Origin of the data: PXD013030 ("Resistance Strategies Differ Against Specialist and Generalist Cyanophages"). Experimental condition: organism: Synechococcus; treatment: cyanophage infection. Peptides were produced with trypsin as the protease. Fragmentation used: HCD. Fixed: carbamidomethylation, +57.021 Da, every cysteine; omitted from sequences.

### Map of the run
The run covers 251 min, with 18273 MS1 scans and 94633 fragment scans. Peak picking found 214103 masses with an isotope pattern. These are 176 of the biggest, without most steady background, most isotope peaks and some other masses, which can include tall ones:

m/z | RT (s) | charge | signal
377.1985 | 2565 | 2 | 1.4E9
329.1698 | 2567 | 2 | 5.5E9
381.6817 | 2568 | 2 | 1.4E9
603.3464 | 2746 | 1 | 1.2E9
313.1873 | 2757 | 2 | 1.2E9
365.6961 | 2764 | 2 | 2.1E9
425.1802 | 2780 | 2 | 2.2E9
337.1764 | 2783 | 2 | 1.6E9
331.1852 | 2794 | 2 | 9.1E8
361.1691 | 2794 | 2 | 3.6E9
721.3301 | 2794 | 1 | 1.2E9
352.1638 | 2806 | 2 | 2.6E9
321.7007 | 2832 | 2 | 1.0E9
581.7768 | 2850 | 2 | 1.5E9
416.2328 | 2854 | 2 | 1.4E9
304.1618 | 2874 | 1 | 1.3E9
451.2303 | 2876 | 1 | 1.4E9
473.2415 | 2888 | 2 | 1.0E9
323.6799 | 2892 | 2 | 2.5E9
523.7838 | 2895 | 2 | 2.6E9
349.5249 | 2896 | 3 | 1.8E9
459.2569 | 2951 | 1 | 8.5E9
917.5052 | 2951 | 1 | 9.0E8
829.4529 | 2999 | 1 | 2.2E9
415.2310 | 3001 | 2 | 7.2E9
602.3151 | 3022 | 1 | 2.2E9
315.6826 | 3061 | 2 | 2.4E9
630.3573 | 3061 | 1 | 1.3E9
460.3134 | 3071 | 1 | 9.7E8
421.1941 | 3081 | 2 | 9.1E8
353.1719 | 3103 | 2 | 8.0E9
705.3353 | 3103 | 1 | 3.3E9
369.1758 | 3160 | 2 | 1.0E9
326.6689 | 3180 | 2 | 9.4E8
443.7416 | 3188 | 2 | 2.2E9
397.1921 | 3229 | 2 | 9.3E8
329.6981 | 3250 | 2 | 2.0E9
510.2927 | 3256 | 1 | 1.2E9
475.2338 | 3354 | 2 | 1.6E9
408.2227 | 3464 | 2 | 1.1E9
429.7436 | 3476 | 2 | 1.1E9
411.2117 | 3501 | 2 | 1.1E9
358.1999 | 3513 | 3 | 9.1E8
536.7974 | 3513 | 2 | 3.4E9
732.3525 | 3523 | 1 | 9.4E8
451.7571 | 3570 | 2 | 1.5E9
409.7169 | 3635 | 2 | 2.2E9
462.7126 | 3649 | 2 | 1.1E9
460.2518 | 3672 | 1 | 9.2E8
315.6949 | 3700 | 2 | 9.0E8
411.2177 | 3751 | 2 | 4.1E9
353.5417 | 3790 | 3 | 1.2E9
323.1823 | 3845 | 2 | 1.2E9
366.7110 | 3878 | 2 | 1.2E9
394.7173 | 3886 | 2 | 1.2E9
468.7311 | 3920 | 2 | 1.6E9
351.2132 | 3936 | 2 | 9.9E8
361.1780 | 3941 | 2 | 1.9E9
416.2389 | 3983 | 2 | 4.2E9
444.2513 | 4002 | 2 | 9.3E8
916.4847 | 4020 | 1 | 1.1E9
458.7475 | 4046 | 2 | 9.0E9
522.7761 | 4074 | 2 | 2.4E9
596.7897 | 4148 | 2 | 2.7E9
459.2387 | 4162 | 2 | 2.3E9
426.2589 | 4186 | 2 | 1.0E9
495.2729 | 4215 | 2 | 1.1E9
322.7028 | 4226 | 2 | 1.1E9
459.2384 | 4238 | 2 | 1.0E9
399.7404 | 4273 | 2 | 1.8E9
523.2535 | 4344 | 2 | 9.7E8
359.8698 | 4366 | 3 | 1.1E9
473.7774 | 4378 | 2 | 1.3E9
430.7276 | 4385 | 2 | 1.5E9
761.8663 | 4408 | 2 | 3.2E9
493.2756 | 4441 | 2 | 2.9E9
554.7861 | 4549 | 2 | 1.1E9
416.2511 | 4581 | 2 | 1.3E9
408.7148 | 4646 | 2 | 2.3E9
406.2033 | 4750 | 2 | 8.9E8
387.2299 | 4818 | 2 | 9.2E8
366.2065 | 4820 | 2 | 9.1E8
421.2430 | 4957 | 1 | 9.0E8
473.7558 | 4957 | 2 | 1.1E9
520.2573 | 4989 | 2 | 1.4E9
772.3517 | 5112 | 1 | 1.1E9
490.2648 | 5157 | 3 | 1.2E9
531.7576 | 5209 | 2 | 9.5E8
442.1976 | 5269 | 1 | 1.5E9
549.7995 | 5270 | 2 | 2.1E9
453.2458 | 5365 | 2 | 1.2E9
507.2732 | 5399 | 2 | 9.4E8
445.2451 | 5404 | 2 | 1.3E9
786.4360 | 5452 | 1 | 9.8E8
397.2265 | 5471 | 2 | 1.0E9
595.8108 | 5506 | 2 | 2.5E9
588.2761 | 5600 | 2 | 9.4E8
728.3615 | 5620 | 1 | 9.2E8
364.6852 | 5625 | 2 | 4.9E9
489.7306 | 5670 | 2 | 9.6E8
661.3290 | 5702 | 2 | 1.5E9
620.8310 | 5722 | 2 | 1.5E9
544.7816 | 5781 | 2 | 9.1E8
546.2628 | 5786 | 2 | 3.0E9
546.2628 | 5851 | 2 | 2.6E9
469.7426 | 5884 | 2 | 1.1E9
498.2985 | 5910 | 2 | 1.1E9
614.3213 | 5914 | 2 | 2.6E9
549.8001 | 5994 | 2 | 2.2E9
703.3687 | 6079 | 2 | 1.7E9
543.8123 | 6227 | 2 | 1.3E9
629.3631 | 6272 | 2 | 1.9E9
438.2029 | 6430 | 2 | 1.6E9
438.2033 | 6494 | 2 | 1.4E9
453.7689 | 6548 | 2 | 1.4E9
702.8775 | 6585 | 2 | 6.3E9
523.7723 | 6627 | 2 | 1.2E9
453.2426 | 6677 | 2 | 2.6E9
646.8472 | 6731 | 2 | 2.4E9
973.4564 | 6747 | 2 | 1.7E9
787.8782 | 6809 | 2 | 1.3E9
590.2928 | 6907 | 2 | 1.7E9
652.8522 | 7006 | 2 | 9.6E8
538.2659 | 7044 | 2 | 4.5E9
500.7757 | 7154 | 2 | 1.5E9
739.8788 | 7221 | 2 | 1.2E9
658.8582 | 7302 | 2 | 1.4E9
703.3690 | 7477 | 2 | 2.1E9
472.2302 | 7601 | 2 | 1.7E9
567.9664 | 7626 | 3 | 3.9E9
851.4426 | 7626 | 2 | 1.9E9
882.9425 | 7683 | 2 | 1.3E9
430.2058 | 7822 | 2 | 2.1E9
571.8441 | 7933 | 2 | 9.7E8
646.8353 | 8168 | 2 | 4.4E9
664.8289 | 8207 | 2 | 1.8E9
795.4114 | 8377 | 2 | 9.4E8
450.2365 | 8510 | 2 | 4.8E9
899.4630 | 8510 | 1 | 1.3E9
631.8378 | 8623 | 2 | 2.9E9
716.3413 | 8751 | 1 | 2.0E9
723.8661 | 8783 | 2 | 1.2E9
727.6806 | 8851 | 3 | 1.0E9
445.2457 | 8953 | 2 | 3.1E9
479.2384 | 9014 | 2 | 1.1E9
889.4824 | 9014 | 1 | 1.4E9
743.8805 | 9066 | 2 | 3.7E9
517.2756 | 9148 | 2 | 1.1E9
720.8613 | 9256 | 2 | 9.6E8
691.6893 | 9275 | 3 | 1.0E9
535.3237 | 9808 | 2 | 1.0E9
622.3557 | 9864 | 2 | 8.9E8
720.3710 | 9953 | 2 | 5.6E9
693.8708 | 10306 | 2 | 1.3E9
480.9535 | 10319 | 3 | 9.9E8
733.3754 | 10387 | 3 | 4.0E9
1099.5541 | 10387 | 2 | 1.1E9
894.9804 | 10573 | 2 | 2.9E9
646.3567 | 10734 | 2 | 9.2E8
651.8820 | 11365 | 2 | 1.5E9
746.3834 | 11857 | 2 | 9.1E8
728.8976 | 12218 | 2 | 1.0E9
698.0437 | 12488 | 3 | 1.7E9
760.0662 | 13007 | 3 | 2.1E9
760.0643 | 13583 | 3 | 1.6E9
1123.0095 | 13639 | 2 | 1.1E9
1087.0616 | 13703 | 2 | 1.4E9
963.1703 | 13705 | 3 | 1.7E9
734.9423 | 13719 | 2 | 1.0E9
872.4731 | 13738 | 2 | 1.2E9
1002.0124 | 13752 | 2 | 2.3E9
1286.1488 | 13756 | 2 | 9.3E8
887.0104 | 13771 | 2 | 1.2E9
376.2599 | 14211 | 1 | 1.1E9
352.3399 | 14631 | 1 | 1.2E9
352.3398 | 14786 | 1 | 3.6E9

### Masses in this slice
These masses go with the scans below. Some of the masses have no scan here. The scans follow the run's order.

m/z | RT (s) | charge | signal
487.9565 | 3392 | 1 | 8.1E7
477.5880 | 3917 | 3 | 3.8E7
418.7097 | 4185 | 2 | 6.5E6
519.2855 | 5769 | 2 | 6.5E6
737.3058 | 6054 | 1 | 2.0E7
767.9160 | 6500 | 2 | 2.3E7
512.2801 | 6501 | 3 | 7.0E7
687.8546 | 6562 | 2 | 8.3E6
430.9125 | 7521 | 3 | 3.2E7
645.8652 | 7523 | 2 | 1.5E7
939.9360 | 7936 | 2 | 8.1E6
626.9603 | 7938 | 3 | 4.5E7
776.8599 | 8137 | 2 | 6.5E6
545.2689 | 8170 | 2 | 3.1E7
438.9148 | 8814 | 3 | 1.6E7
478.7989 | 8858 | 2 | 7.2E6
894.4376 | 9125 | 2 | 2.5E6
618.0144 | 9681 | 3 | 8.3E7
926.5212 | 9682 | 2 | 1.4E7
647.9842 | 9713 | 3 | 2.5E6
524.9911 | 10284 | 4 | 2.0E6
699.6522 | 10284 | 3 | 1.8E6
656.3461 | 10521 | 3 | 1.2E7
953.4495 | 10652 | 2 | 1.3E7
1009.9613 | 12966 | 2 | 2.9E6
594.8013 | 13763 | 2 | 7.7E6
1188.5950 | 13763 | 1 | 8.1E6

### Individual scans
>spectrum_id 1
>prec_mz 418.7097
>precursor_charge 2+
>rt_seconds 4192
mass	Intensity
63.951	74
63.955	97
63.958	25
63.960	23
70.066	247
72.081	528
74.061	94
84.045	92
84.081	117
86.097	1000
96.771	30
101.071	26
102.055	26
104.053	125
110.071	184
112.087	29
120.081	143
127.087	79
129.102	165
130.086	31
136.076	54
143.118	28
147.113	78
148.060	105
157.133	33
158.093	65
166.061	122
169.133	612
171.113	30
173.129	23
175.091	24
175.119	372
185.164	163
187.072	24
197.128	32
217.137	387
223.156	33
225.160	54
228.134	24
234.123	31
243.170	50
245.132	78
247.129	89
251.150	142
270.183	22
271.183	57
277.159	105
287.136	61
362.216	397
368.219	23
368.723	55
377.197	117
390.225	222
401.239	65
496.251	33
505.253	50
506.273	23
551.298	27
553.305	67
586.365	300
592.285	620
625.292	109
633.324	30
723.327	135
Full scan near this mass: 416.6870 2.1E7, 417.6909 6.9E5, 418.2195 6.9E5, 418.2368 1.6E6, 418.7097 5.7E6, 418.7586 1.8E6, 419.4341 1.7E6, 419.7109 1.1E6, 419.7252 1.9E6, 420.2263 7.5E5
Labelled peaks: imm. Q-17 (84.045) | imm. L/I (86.097) | imm. Q (101.071) | imm. M (104.053) | imm. R-17 (112.087) | y(1)-17 (158.093) | y(1) (175.119) | a(2) (217.137) | b(2) (245.132) | SQA internal (287.136) | y(3) (377.197) | y(4) (505.253) | y(5) (592.285) | y(6) (723.327)
Suggested sequence: LMSQAMR
Reliability: probable

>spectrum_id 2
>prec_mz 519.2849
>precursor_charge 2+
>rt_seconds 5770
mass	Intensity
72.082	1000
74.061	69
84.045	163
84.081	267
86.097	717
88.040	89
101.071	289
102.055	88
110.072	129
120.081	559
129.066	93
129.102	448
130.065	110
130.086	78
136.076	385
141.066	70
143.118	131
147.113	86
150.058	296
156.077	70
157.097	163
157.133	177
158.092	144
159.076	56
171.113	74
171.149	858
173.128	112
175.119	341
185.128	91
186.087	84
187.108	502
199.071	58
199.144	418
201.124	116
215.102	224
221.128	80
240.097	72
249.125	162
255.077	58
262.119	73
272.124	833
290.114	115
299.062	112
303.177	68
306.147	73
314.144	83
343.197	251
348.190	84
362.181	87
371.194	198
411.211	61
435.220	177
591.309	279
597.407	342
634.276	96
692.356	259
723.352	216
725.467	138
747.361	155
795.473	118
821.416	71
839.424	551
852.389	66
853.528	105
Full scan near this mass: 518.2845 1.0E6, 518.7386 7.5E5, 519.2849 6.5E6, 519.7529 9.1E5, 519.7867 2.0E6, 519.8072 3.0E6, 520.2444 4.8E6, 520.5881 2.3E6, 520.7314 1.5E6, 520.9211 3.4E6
Labelled peaks: imm. V (72.082) | imm. T (74.061) | imm. K-17 (84.081) | imm. F (120.081) | y(1)-18 (129.102) | y(1)-17 (130.086) | y(1) (147.113) | a(2) (171.149) | y(2)-17 (187.108) | b(2) (199.144) | FTG internal (306.147) | y(4) (348.190) | y(9)-18^2+ (411.211) | y(5) (435.220) | y(7) (591.309) | y(8) (692.356) | y(9)-18 (821.416) | y(9) (839.424)
Suggested sequence: VVFTGVSGSGK
Reliability: secure

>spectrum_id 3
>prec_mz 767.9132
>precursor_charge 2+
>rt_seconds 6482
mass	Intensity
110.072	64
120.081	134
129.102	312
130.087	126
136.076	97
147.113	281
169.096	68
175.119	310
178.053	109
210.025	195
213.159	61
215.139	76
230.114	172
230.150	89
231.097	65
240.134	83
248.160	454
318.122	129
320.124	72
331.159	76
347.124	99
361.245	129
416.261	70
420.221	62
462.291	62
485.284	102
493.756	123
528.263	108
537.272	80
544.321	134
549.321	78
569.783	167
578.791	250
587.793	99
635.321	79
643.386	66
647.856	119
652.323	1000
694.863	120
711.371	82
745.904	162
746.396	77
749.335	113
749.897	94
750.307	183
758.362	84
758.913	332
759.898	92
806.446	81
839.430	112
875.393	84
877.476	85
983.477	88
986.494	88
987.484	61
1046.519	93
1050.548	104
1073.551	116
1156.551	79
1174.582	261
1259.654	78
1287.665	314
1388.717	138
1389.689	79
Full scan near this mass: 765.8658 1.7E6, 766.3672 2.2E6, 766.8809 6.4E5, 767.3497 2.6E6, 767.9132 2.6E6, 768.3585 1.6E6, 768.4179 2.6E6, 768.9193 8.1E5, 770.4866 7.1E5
Labelled peaks: imm. F (120.081) | y(1)-18 (129.102) | y(1)-17 (130.087) | y(1) (147.113) | TL internal (215.139) | b(2) (230.114) | y(2)-18 (230.150) | y(2) (248.160) | y(3) (361.245) | b(7)^2+ (420.221) | y(4) (462.291) | b(4) (485.284) | b(8)^2+ (493.756) | b(9)-18^2+ (528.263) | b(9)^2+ (537.272) | y(5) (549.321) | b(10)-18^2+ (578.791) | b(10)^2+ (587.793) | b(12)^2+ (694.863) | b(6) (711.371) | parent-18^2+ (758.913) | y(7)-18 (806.446) | b(7) (839.430) | b(8) (986.494) | y(9) (1050.548) | b(9) (1073.551) | b(10) (1174.582) | b(11) (1287.665) | b(12) (1388.717)
Suggested sequence: TQVRPEQFSTLTK
Reliability: secure

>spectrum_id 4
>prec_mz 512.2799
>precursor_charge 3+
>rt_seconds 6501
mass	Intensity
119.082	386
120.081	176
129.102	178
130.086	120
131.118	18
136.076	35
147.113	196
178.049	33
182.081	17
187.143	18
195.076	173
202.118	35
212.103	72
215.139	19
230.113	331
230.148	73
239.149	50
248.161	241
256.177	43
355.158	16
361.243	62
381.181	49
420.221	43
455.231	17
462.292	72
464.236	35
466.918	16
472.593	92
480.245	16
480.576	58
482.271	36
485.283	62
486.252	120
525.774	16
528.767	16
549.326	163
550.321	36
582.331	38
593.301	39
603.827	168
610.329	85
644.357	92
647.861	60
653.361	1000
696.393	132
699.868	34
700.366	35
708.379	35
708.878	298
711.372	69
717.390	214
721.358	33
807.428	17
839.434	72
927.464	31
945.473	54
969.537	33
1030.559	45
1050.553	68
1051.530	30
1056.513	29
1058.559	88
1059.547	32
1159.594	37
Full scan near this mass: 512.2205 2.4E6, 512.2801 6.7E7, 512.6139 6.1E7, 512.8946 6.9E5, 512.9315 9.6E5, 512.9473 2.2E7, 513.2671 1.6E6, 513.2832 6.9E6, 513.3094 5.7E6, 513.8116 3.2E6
Same neutral mass as scan 3, at another charge and at about the same time. Recurring here: that scan's b(7), b(7)^2+, y(1), y(2), y(3), y(4), y(5) and y(9).
Labelled peaks: imm. F (120.081) | y(1)-18 (129.102) | y(1)-17 (130.086) | y(1) (147.113) | TL-28 internal (187.143) | a(2) (202.118) | b(2)-18 (212.103) | TL internal (215.139) | b(2) (230.113) | y(2)-18 (230.148) | y(2) (248.161) | VR internal (256.177) | PEQ internal (355.158) | y(3) (361.243) | b(7)^2+ (420.221) | y(4) (462.292) | VRPE internal (482.271) | b(4) (485.283) | y(9)^2+ (525.774) | b(9)-17^2+ (528.767) | y(5) (549.326) | b(5) (582.331) | y(10)^2+ (603.827) | y(11)-18^2+ (644.357) | y(11)^2+ (653.361) | y(6) (696.393) | y(12)-18^2+ (708.379) | y(12)-17^2+ (708.878) | b(6) (711.372) | y(12)^2+ (717.390) | y(7)-17 (807.428) | b(7) (839.434) | y(9) (1050.553) | b(9)-17 (1056.513)
Suggested sequence: TQVRPEQFSTLTK
Reliability: secure

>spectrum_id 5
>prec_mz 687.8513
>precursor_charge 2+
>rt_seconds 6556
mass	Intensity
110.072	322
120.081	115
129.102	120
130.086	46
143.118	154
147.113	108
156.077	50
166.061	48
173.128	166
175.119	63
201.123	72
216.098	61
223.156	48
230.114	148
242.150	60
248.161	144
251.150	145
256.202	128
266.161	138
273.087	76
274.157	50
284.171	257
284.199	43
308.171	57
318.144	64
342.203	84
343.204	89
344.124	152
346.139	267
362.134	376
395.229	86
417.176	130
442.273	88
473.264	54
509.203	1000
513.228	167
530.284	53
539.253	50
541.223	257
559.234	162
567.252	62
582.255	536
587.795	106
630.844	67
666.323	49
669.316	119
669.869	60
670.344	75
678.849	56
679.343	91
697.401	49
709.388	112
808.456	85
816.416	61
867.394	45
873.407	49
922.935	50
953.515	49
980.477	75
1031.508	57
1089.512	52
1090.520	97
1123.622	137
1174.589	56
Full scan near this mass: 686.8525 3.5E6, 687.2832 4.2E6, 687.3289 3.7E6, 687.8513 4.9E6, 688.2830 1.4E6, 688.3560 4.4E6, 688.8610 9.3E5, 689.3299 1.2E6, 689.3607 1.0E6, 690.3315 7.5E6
Labelled peaks: imm. H (110.072) | imm. F (120.081) | y(1)-18 (129.102) | y(1)-17 (130.086) | y(1) (147.113) | a(2) (173.128) | b(2) (201.123) | y(2) (248.161) | y(3) (395.229) | y(8)^2+ (473.264) | y(9)^2+ (530.284) | b(5) (567.252) | y(10)^2+ (587.795) | b(6) (666.323) | parent-18^2+ (678.849) | parent-17^2+ (679.343) | y(6) (709.388) | y(7) (808.456) | b(8) (867.394) | b(9) (980.477) | y(10) (1174.589)
Suggested sequence: TVDNHVSNIFTK
Reliability: probable

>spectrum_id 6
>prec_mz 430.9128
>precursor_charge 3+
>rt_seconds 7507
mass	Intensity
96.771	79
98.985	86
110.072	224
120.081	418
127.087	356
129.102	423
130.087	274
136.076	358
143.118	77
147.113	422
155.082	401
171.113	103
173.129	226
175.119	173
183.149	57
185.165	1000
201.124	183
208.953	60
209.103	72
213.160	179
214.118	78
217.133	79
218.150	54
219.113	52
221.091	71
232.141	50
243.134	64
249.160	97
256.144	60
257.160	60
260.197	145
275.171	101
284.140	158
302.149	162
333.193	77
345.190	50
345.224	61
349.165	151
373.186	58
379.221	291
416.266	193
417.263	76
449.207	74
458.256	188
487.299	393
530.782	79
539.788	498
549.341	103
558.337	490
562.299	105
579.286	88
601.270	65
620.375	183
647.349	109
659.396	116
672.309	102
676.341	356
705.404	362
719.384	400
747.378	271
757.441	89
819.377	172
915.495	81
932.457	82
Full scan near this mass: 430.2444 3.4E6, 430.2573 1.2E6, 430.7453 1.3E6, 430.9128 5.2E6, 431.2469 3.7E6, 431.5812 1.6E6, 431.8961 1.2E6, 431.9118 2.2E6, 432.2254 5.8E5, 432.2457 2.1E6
Labelled peaks: imm. H (110.072) | imm. F (120.081) | y(1)-18 (129.102) | y(1)-17 (130.087) | imm. Y (136.076) | y(1) (147.113) | a(2) (185.165) | b(2) (213.160) | AAA internal (214.118) | y(2) (260.197) | y(5)^2+ (275.171) | y(7)^2+ (379.221) | y(9)^2+ (458.256) | y(10)-18^2+ (530.782) | y(10)^2+ (539.788) | y(5) (549.341) | y(6) (620.375) | y(7) (757.441) | y(9) (915.495)
Suggested sequence: VIYGTHAAAFLK
Reliability: secure

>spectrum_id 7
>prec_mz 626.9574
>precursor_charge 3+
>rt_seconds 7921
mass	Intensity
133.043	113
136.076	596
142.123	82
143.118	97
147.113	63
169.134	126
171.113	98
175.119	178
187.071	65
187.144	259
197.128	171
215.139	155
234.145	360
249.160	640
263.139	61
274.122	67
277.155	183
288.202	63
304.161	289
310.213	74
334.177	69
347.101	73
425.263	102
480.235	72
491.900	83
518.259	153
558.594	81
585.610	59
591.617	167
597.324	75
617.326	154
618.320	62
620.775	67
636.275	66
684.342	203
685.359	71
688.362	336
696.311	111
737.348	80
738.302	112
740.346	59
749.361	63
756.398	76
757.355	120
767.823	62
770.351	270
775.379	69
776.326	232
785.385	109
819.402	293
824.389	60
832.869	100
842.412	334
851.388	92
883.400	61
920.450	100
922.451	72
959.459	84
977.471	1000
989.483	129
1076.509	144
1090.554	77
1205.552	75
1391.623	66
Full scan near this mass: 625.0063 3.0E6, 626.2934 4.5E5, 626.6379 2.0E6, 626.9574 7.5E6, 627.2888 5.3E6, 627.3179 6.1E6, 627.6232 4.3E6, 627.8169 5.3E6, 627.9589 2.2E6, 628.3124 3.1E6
Labelled peaks: imm. C(cam) (133.043) | y(1) (175.119) | a(2) (187.144) | b(2)-18 (197.128) | b(2) (215.139) | y(2) (288.202) | b(3)-18 (310.213) | CGE internal (347.101) | y(3) (425.263) | y(6) (684.342) | y(13)^2+ (696.311) | y(14)-17^2+ (767.823) | y(14)^2+ (776.326) | y(7) (785.385) | y(8)-18 (824.389) | y(15)^2+ (832.869) | y(8) (842.412) | y(16)^2+ (883.400) | y(9) (989.483) | y(10) (1076.509) | y(11) (1205.552) | y(13) (1391.623)
Suggested sequence: ITLCGEESFGTGSN(deam)HIR
Reliability: probable

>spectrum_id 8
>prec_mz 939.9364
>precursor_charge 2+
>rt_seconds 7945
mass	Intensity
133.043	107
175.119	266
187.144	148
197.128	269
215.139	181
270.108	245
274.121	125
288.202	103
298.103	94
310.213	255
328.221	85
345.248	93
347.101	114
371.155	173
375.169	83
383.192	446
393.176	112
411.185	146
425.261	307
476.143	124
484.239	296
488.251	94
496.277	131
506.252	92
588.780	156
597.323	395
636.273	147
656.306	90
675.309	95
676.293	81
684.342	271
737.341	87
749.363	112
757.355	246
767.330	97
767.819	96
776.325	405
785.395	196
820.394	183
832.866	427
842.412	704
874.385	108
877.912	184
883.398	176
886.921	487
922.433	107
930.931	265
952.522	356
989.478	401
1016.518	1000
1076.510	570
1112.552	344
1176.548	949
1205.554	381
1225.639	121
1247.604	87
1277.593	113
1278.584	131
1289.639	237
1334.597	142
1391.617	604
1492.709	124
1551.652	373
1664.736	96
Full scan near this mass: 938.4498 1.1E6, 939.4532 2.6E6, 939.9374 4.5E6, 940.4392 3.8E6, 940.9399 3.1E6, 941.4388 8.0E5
The same neutral mass as scan 7, in a different charge state and at about the same time. Recurring here: scan 7's y(8), y(9), y(10), y(11), y(13), y(14)^2+, y(15)^2+ and y(16)^2+.
Labelled peaks: imm. C(cam) (133.043) | y(1) (175.119) | a(2) (187.144) | b(2)-18 (197.128) | b(2) (215.139) | LC internal (274.121) | y(2) (288.202) | b(3)-18 (310.213) | b(3) (328.221) | CGE internal (347.101) | TLC internal (375.169) | SFGT internal (393.176) | y(3) (425.261) | CGEE internal (476.143) | b(4) (488.251) | b(6)-18 (656.306) | y(6) (684.342) | y(14)-18^2+ (767.330) | y(14)-17^2+ (767.819) | y(14)^2+ (776.325) | y(7) (785.395) | y(15)^2+ (832.866) | y(8) (842.412) | y(16)-18^2+ (874.385) | y(16)^2+ (883.398) | parent-18^2+ (930.931) | y(9) (989.478) | y(10) (1076.510) | y(11) (1205.554) | y(12) (1334.597) | y(13) (1391.617) | y(14) (1551.652) | y(15) (1664.736)
Suggested sequence: ITLCGEESFGTGSN(deam)HIR
Reliability: probable

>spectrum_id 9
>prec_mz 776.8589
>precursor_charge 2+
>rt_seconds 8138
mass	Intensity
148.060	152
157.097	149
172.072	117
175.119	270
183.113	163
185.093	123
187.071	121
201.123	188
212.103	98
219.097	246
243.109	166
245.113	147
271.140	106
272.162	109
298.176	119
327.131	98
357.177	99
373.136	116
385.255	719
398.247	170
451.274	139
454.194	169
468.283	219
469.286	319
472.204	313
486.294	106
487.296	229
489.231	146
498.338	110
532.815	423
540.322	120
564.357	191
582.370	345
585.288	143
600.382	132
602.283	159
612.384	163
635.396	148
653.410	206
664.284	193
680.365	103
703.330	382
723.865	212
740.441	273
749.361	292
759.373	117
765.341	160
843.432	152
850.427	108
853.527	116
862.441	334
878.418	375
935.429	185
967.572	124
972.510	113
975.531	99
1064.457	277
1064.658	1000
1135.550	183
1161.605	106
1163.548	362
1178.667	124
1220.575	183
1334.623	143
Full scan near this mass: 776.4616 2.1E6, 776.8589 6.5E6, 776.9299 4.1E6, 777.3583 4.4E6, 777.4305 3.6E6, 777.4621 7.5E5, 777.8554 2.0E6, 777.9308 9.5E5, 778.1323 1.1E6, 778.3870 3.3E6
Labelled peaks: y(1) (148.060) | y(2) (219.097) | GNA internal (243.109) | VGN internal (271.140) | TLG internal (272.162) | y(4)-17 (373.136) | y(5)-17 (472.204) | y(5) (489.231) | b(11)-17^2+ (602.283) | b(5) (664.284) | b(13)^2+ (703.330) | b(6) (765.341) | a(7) (850.427) | b(7) (878.418) | b(8) (935.429) | a(10) (1135.550) | b(10) (1163.548) | b(11) (1220.575) | b(12) (1334.623)
Suggested sequence: RECFATLGEVGNAE
Reliability: secure

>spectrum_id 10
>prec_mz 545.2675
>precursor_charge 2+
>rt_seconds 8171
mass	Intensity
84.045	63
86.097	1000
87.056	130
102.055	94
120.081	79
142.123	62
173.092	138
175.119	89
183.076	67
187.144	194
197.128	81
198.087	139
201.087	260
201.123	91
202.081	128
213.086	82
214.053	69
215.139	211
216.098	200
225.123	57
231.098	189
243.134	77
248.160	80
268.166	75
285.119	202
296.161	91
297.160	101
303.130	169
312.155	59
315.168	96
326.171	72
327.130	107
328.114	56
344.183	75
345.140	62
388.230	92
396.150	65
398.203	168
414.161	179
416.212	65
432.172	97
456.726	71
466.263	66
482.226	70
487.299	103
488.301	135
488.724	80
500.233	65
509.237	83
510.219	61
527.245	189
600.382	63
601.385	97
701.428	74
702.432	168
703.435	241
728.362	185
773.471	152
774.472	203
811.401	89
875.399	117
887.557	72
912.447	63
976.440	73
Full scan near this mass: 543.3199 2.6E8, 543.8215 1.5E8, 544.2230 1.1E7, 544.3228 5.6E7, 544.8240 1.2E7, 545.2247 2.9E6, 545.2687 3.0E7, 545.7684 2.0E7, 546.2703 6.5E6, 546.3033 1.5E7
Labelled peaks: none
Suggested sequence: unidentified

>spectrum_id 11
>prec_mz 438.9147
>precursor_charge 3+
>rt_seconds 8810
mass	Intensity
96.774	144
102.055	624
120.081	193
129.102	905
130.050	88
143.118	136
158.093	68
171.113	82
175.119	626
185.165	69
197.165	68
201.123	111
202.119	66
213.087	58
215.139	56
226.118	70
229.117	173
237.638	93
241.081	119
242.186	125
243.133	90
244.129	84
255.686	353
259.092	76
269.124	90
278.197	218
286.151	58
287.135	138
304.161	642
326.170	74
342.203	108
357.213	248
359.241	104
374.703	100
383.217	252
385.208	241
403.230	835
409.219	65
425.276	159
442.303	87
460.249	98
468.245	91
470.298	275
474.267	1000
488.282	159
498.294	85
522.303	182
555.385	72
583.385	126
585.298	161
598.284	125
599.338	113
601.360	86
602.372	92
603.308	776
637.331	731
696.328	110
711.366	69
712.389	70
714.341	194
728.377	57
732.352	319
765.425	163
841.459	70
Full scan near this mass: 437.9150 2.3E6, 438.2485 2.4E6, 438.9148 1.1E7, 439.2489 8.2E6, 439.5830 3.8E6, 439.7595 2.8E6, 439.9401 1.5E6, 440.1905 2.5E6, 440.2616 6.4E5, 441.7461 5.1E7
Labelled peaks: none
Suggested sequence: unidentified

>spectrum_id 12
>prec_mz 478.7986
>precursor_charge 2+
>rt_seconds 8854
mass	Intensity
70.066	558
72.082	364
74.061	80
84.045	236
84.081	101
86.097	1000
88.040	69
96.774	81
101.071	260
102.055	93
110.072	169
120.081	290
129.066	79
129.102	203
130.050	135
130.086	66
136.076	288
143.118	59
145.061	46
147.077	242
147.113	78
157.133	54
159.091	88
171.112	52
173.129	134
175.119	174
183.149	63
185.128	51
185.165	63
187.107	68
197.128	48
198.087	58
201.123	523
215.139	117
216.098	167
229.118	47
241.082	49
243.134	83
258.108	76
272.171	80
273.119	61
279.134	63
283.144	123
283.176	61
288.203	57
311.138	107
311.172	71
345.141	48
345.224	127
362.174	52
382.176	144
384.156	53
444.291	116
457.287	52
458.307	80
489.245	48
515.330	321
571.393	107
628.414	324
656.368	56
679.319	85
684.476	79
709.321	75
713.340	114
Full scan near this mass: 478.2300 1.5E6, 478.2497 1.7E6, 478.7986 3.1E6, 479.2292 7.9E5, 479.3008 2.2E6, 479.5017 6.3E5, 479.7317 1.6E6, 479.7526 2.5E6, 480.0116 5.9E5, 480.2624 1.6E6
Labelled peaks: imm. Q-17 (84.045) | imm. L/I (86.097) | a(1) (101.071) | y(1) (175.119) | b(2)-18 (198.087) | b(2) (216.098) | y(2) (288.203) | b(3)-18 (311.172) | y(4) (515.330) | y(5) (628.414)
Suggested sequence: QSILLNLR
Reliability: secure

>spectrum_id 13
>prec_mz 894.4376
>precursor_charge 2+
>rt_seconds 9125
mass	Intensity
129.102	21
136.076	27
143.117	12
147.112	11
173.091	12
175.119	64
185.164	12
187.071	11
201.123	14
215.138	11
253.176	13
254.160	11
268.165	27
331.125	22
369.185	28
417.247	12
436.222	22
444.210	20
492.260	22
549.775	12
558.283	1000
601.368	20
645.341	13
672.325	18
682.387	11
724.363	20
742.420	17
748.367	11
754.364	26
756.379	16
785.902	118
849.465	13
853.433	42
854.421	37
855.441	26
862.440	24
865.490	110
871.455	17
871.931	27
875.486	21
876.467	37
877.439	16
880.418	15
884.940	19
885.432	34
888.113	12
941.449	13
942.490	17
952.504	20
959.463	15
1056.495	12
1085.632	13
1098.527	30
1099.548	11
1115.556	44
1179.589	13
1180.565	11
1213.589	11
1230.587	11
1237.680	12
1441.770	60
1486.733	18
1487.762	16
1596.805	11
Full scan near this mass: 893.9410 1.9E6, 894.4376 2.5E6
Labelled peaks: y(1) (175.119) | b(3) (331.125) | y(7)^2+ (436.222) | b(4) (444.210) | y(9)-17^2+ (549.775) | y(9)^2+ (558.283) | y(5) (645.341) | b(6) (672.325) | y(6)-18 (756.379) | y(13)^2+ (785.902) | y(7)-18 (853.433) | parent-18^2+ (884.940) | parent-17^2+ (885.432) | y(9)-17 (1098.527) | y(9) (1115.556) | y(10) (1230.587)
Suggested sequence: TDNLLDPFPEEANRR as its M+1 isotope
Reliability: secure

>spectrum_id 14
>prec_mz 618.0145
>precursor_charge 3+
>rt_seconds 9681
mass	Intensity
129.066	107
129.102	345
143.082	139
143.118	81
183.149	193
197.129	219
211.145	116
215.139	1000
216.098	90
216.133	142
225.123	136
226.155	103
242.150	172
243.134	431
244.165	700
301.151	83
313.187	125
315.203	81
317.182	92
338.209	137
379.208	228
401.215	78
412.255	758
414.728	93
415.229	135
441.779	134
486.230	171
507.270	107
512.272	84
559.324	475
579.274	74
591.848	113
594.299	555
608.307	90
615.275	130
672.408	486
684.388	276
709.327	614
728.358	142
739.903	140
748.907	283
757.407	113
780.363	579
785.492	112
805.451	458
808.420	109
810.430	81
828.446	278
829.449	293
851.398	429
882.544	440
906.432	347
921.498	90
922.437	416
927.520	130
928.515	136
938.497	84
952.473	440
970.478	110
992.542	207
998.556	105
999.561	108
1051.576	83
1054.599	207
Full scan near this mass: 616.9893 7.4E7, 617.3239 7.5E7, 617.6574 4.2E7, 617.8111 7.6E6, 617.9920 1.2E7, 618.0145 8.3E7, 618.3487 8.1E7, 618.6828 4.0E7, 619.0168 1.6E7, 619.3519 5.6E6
Labelled peaks: y(1)-18 (129.102) | PL-28 internal (183.149) | PL internal (211.145) | a(2) (215.139) | b(2)-18 (225.123) | y(2)-18 (226.155) | b(2) (243.134) | y(2) (244.165) | KGD internal (301.151) | y(3) (315.203) | b(3)-18 (338.209) | y(4) (412.255) | y(8)^2+ (441.779) | y(5) (559.324) | y(11)^2+ (591.848) | y(6) (672.408) | y(13)^2+ (684.388) | y(14)-18^2+ (739.903) | y(14)^2+ (748.907) | y(7) (785.492) | y(15)^2+ (805.451) | y(8) (882.544) | b(9)-18 (952.473) | b(9) (970.478) | y(10) (1054.599)
Suggested sequence: EILEGQKGDPLLFPAPK
Reliability: secure

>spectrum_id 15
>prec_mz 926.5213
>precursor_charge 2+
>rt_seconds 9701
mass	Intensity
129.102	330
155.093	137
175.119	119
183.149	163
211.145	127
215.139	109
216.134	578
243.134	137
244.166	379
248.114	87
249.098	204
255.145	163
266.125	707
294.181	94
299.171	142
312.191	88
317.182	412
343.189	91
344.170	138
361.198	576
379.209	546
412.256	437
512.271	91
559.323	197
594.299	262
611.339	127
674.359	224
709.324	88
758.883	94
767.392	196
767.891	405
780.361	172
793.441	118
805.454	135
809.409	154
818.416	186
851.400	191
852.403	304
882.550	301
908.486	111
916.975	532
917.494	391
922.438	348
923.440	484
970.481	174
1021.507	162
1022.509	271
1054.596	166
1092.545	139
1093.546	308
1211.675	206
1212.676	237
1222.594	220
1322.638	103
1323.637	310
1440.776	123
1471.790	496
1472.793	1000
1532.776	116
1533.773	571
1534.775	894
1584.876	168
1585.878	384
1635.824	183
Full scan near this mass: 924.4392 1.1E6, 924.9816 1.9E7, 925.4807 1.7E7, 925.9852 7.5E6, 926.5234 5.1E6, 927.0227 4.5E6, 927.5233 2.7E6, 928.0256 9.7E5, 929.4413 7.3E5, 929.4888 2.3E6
Same neutral mass as scan 14, in a different charge state and at about the same time. The peaks in common include that scan's b(2), b(9), y(2), y(4), y(5), y(8), y(10) and y(15)^2+.
Labelled peaks: y(1)-18 (129.102) | a(2) (215.139) | b(2) (243.134) | y(2) (244.166) | y(4) (412.256) | y(5) (559.323) | y(15)^2+ (805.454) | y(8) (882.550) | b(9) (970.481) | y(10) (1054.596) | b(13) (1440.776)
Suggested sequence: EILEGQKGDPLLFPAPK
Reliability: probable

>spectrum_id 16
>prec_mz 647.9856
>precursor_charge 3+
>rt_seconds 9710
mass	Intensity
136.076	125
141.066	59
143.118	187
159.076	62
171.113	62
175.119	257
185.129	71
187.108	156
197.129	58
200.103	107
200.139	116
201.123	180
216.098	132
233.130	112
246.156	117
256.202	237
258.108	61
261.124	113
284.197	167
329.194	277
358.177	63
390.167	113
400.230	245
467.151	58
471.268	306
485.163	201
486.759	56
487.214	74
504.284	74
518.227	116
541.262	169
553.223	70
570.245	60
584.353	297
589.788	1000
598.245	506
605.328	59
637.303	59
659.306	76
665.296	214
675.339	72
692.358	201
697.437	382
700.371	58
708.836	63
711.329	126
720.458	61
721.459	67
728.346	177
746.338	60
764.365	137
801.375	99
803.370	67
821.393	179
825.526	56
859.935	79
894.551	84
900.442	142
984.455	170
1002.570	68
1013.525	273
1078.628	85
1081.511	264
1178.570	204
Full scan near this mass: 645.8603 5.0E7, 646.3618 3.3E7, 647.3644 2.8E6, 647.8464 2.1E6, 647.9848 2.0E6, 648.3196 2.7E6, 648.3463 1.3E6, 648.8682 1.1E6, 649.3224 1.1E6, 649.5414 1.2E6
Labelled peaks: imm. Y (136.076) | y(1) (175.119) | b(2)-64 (197.129) | a(2) (233.130) | b(2) (261.124) | PPY internal (358.177) | PYE internal (390.167) | y(4) (504.284) | b(4) (518.227) | y(9)^2+ (541.262) | y(10)^2+ (589.788) | y(5) (605.328) | a(5) (637.303) | b(5) (665.296) | y(6)-17 (675.339) | y(6) (692.358) | b(6)-64 (700.371) | b(6) (764.365) | y(7) (821.393) | y(8) (984.455) | y(9) (1081.511) | y(10) (1178.570)
Suggested sequence: M(ox)LE(me)NFVPPYESTVTER
Reliability: favoured

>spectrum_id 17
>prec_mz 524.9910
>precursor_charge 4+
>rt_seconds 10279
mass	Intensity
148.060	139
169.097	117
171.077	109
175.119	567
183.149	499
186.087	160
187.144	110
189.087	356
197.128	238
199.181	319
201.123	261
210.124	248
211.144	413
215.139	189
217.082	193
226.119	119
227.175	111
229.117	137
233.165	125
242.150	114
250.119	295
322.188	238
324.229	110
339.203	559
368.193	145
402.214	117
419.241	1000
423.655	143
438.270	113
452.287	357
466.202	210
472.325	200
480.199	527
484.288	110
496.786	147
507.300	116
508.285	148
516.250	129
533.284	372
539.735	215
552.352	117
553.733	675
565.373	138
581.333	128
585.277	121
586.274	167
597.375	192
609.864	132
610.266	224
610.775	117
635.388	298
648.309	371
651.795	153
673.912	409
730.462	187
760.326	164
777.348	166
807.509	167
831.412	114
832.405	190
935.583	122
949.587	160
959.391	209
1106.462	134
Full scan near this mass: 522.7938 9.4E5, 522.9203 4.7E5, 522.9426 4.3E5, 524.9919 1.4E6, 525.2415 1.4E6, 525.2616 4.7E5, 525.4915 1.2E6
Labelled peaks: y(1) (175.119) | y(3)^2+ (210.124) | y(2) (322.188) | y(3)-17 (402.214) | y(3) (419.241) | b(6)^2+ (423.655) | b(7)^2+ (480.199) | y(4) (533.284) | b(8)^2+ (553.733) | y(5) (648.309) | b(10)-18^2+ (651.795) | y(6)-17 (760.326) | y(6) (777.348) | b(7) (959.391) | b(8) (1106.462)
Suggested sequence: KECHCMLFLTEDNPFR
Reliability: secure

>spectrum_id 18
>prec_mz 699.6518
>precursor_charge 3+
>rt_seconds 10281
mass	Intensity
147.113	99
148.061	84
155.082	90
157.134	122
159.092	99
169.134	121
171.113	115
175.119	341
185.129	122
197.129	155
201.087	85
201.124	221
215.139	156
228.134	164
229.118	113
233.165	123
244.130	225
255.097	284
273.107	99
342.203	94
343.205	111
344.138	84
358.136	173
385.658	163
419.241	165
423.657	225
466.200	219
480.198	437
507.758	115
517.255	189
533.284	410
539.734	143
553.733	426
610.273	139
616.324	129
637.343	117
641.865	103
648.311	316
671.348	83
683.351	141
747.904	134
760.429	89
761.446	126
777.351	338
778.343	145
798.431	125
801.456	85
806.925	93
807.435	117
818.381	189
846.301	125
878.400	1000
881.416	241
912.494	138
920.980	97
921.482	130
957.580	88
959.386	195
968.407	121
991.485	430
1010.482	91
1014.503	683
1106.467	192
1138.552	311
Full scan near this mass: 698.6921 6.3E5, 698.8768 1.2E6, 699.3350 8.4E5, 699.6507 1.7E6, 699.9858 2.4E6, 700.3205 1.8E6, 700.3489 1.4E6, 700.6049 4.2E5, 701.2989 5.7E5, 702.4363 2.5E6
Same neutral mass as scan 17, in a different charge state and at about the same time. Recurring here: that scan's b(7)^2+, b(8), b(8)^2+, y(1), y(3), y(4), y(5) and y(6).
Labelled peaks: y(1) (175.119) | LT-18 internal (197.129) | LT internal (215.139) | b(5)^2+ (358.136) | y(3) (419.241) | b(6)^2+ (423.657) | b(7)^2+ (480.198) | y(4) (533.284) | b(8)^2+ (553.733) | b(9)^2+ (610.273) | y(5) (648.311) | y(6) (777.351) | b(6) (846.301) | y(7) (878.400) | b(7) (959.386) | y(8) (991.485) | b(8) (1106.467) | y(9) (1138.552)
Suggested sequence: KECHCMLFLTEDNPFR
Reliability: secure

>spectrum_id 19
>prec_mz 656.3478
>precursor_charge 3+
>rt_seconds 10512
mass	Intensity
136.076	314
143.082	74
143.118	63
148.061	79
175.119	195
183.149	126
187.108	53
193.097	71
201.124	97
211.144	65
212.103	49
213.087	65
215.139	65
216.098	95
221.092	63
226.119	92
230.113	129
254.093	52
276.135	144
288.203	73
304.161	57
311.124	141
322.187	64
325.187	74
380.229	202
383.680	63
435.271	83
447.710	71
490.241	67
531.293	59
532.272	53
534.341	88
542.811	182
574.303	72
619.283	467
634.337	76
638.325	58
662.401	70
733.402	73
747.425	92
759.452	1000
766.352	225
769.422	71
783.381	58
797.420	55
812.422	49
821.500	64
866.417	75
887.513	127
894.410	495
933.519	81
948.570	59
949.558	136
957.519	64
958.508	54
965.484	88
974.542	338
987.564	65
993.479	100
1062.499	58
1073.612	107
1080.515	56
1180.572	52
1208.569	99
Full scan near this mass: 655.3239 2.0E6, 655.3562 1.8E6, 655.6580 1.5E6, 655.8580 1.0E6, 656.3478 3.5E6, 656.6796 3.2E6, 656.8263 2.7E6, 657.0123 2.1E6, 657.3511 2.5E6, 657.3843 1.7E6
Labelled peaks: y(1) (175.119) | VS internal (187.108) | SQ internal (216.098) | QP internal (226.119) | FQ internal (276.135) | y(2) (322.187) | PQV internal (325.187) | y(6)^2+ (380.229) | b(6)^2+ (383.680) | y(3) (435.271) | b(7)^2+ (447.710) | b(4) (490.241) | y(4) (534.341) | b(5) (619.283) | y(5) (662.401) | y(6) (759.452) | b(6) (766.352) | a(7) (866.417) | y(7) (887.513) | b(7) (894.410) | y(8)-17 (957.519) | a(8) (965.484) | y(8) (974.542) | b(8) (993.479) | b(9)-18 (1062.499) | y(9) (1073.612) | b(9) (1080.515) | a(10) (1180.572) | b(10) (1208.569)
Suggested sequence: REGFEFQVSQPQVIFR
Reliability: probable

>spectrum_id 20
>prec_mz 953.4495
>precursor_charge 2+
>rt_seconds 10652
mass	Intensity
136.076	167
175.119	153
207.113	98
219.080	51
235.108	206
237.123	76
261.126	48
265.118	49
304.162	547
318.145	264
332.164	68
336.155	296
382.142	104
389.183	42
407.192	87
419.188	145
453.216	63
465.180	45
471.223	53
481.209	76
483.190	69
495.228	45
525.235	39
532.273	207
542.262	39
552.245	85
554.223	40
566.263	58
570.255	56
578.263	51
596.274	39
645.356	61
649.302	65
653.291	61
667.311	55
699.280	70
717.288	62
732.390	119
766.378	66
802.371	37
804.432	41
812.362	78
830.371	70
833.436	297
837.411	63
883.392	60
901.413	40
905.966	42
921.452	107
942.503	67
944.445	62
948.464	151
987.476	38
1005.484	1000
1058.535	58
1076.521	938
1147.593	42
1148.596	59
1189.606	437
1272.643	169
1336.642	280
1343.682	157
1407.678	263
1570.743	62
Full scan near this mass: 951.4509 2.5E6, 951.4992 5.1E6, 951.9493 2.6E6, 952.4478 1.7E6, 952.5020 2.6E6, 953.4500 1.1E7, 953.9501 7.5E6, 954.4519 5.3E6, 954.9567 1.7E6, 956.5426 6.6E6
Labelled peaks: imm. Y (136.076) | y(1) (175.119) | a(2) (207.113) | AM(ox) internal (219.080) | b(2) (235.108) | TY-28 internal (237.123) | M(ox)L internal (261.126) | TY internal (265.118) | y(2) (304.162) | b(3)-18 (318.145) | AM(ox)L internal (332.164) | b(3) (336.155) | YAM(ox) internal (382.142) | M(ox)LAG internal (389.183) | ATYA internal (407.192) | y(3) (419.188) | b(4)-18 (481.209) | TYAM(ox) internal (483.190) | YAM(ox)L internal (495.228) | y(4) (532.273) | a(5) (542.262) | b(5)-18 (552.245) | b(5) (570.255) | y(5) (645.356) | b(6)-64 (653.291) | b(6)-18 (699.280) | b(6) (717.288) | y(6) (732.390) | b(7)-64 (766.378) | b(7)-18 (812.362) | b(7) (830.371) | y(7) (833.436) | b(8)-64 (837.411) | b(8) (901.413) | parent-64^2+ (921.452) | parent-18^2+ (944.445) | y(8) (948.464) | y(9)-18 (987.476) | y(9) (1005.484) | y(10) (1076.521) | y(11) (1189.606) | y(12)-64 (1272.643) | y(12) (1336.642) | y(13)-64 (1343.682) | y(13) (1407.678) | y(14) (1570.743)
Suggested sequence: YATYAM(ox)LAGDTSILDER
Reliability: secure

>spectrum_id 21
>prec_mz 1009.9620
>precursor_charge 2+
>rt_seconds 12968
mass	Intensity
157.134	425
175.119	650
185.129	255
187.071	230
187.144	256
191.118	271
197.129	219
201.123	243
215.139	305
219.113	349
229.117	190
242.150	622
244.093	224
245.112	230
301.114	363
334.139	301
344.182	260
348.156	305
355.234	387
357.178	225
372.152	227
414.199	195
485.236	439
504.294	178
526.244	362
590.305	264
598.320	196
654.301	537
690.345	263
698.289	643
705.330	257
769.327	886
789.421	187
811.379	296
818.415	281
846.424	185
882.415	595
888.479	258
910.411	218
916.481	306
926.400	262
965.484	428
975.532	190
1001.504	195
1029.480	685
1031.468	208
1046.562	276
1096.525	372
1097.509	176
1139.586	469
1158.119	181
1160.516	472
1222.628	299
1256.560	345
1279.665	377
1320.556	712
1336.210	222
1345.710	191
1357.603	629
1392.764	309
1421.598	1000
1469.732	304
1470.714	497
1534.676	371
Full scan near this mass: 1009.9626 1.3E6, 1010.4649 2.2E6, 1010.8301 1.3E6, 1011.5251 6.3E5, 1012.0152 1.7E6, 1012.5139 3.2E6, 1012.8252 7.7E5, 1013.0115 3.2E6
Labelled peaks: a(2) (157.134) | y(1) (175.119) | b(2) (185.129) | b(3) (242.150) | GDQ internal (301.114) | b(4) (357.178) | IGDQ internal (414.199) | b(5) (485.236) | y(4) (526.244) | y(5)-64 (590.305) | b(6) (598.320) | y(5) (654.301) | y(6)-64 (705.330) | y(6) (769.327) | y(7)-64 (818.415) | y(7) (882.415) | y(8)-64 (965.484) | y(8) (1029.480) | y(9)-64 (1096.525) | y(9) (1160.516) | y(10)-64 (1256.560) | y(10) (1320.556) | y(11)-64 (1357.603) | y(11) (1421.598) | y(12) (1534.676)
Suggested sequence: AIGDQLTCMFIDQGFM(ox)R
Reliability: secure

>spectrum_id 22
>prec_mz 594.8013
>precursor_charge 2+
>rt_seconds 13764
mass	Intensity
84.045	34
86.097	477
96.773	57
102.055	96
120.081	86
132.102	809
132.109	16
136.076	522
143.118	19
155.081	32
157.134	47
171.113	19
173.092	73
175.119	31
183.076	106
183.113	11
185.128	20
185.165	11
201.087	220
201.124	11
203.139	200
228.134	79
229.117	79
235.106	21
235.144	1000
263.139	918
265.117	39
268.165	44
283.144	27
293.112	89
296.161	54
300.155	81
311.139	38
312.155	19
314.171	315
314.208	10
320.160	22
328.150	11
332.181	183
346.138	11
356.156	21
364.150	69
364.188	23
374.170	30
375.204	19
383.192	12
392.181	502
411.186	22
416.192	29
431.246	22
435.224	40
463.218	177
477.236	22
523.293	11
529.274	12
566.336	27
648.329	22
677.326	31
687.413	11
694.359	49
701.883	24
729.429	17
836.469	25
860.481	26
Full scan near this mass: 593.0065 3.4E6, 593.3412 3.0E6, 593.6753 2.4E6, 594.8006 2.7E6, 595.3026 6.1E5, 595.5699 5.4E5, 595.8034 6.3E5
Labelled peaks: imm. E-18 (84.045) | imm. L/I (86.097) | imm. E (102.055) | imm. F (120.081) | y(1) (132.102) | imm. Y (136.076) | y(2)-18 (185.128) | y(2) (203.139) | b(2) (228.134) | y(3)-18 (314.171) | FTA internal (320.160) | y(3) (332.181) | YEA-18 internal (346.138) | YEA internal (364.150) | b(3) (375.204) | y(4)-18 (477.236) | b(5)-18 (529.274) | b(6)-17 (677.326) | b(6) (694.359)
Suggested sequence: LNFTAFYEAL
Reliability: secure

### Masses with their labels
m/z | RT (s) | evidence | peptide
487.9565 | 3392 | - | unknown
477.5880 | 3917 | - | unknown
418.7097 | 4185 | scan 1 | LMSQAMR
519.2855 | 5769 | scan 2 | VVFTGVSGSGK
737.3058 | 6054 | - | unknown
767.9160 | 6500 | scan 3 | TQVRPEQFSTLTK
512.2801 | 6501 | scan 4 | TQVRPEQFSTLTK
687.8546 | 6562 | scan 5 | TVDNHVSNIFTK
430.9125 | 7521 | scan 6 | VIYGTHAAAFLK
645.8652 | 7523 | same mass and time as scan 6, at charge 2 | VIYGTHAAAFLK
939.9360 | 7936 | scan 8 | ITLCGEESFGTGSN(deam)HIR
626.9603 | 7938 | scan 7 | ITLCGEESFGTGSN(deam)HIR
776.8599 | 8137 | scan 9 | RECFATLGEVGNAE
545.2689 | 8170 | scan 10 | unknown
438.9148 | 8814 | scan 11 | unknown
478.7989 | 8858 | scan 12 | QSILLNLR
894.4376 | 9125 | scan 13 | TDNLLDPFPEEANRR as its M+1 isotope
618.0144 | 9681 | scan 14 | EILEGQKGDPLLFPAPK
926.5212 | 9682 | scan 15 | EILEGQKGDPLLFPAPK
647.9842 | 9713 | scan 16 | M(ox)LE(me)NFVPPYESTVTER (uncertain)
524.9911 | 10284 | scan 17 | KECHCMLFLTEDNPFR
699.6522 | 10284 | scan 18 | KECHCMLFLTEDNPFR
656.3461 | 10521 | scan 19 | REGFEFQVSQPQVIFR
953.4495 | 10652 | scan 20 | YATYAM(ox)LAGDTSILDER
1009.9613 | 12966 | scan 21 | AIGDQLTCMFIDQGFM(ox)R
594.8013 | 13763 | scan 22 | LNFTAFYEAL
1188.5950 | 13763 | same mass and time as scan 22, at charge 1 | LNFTAFYEAL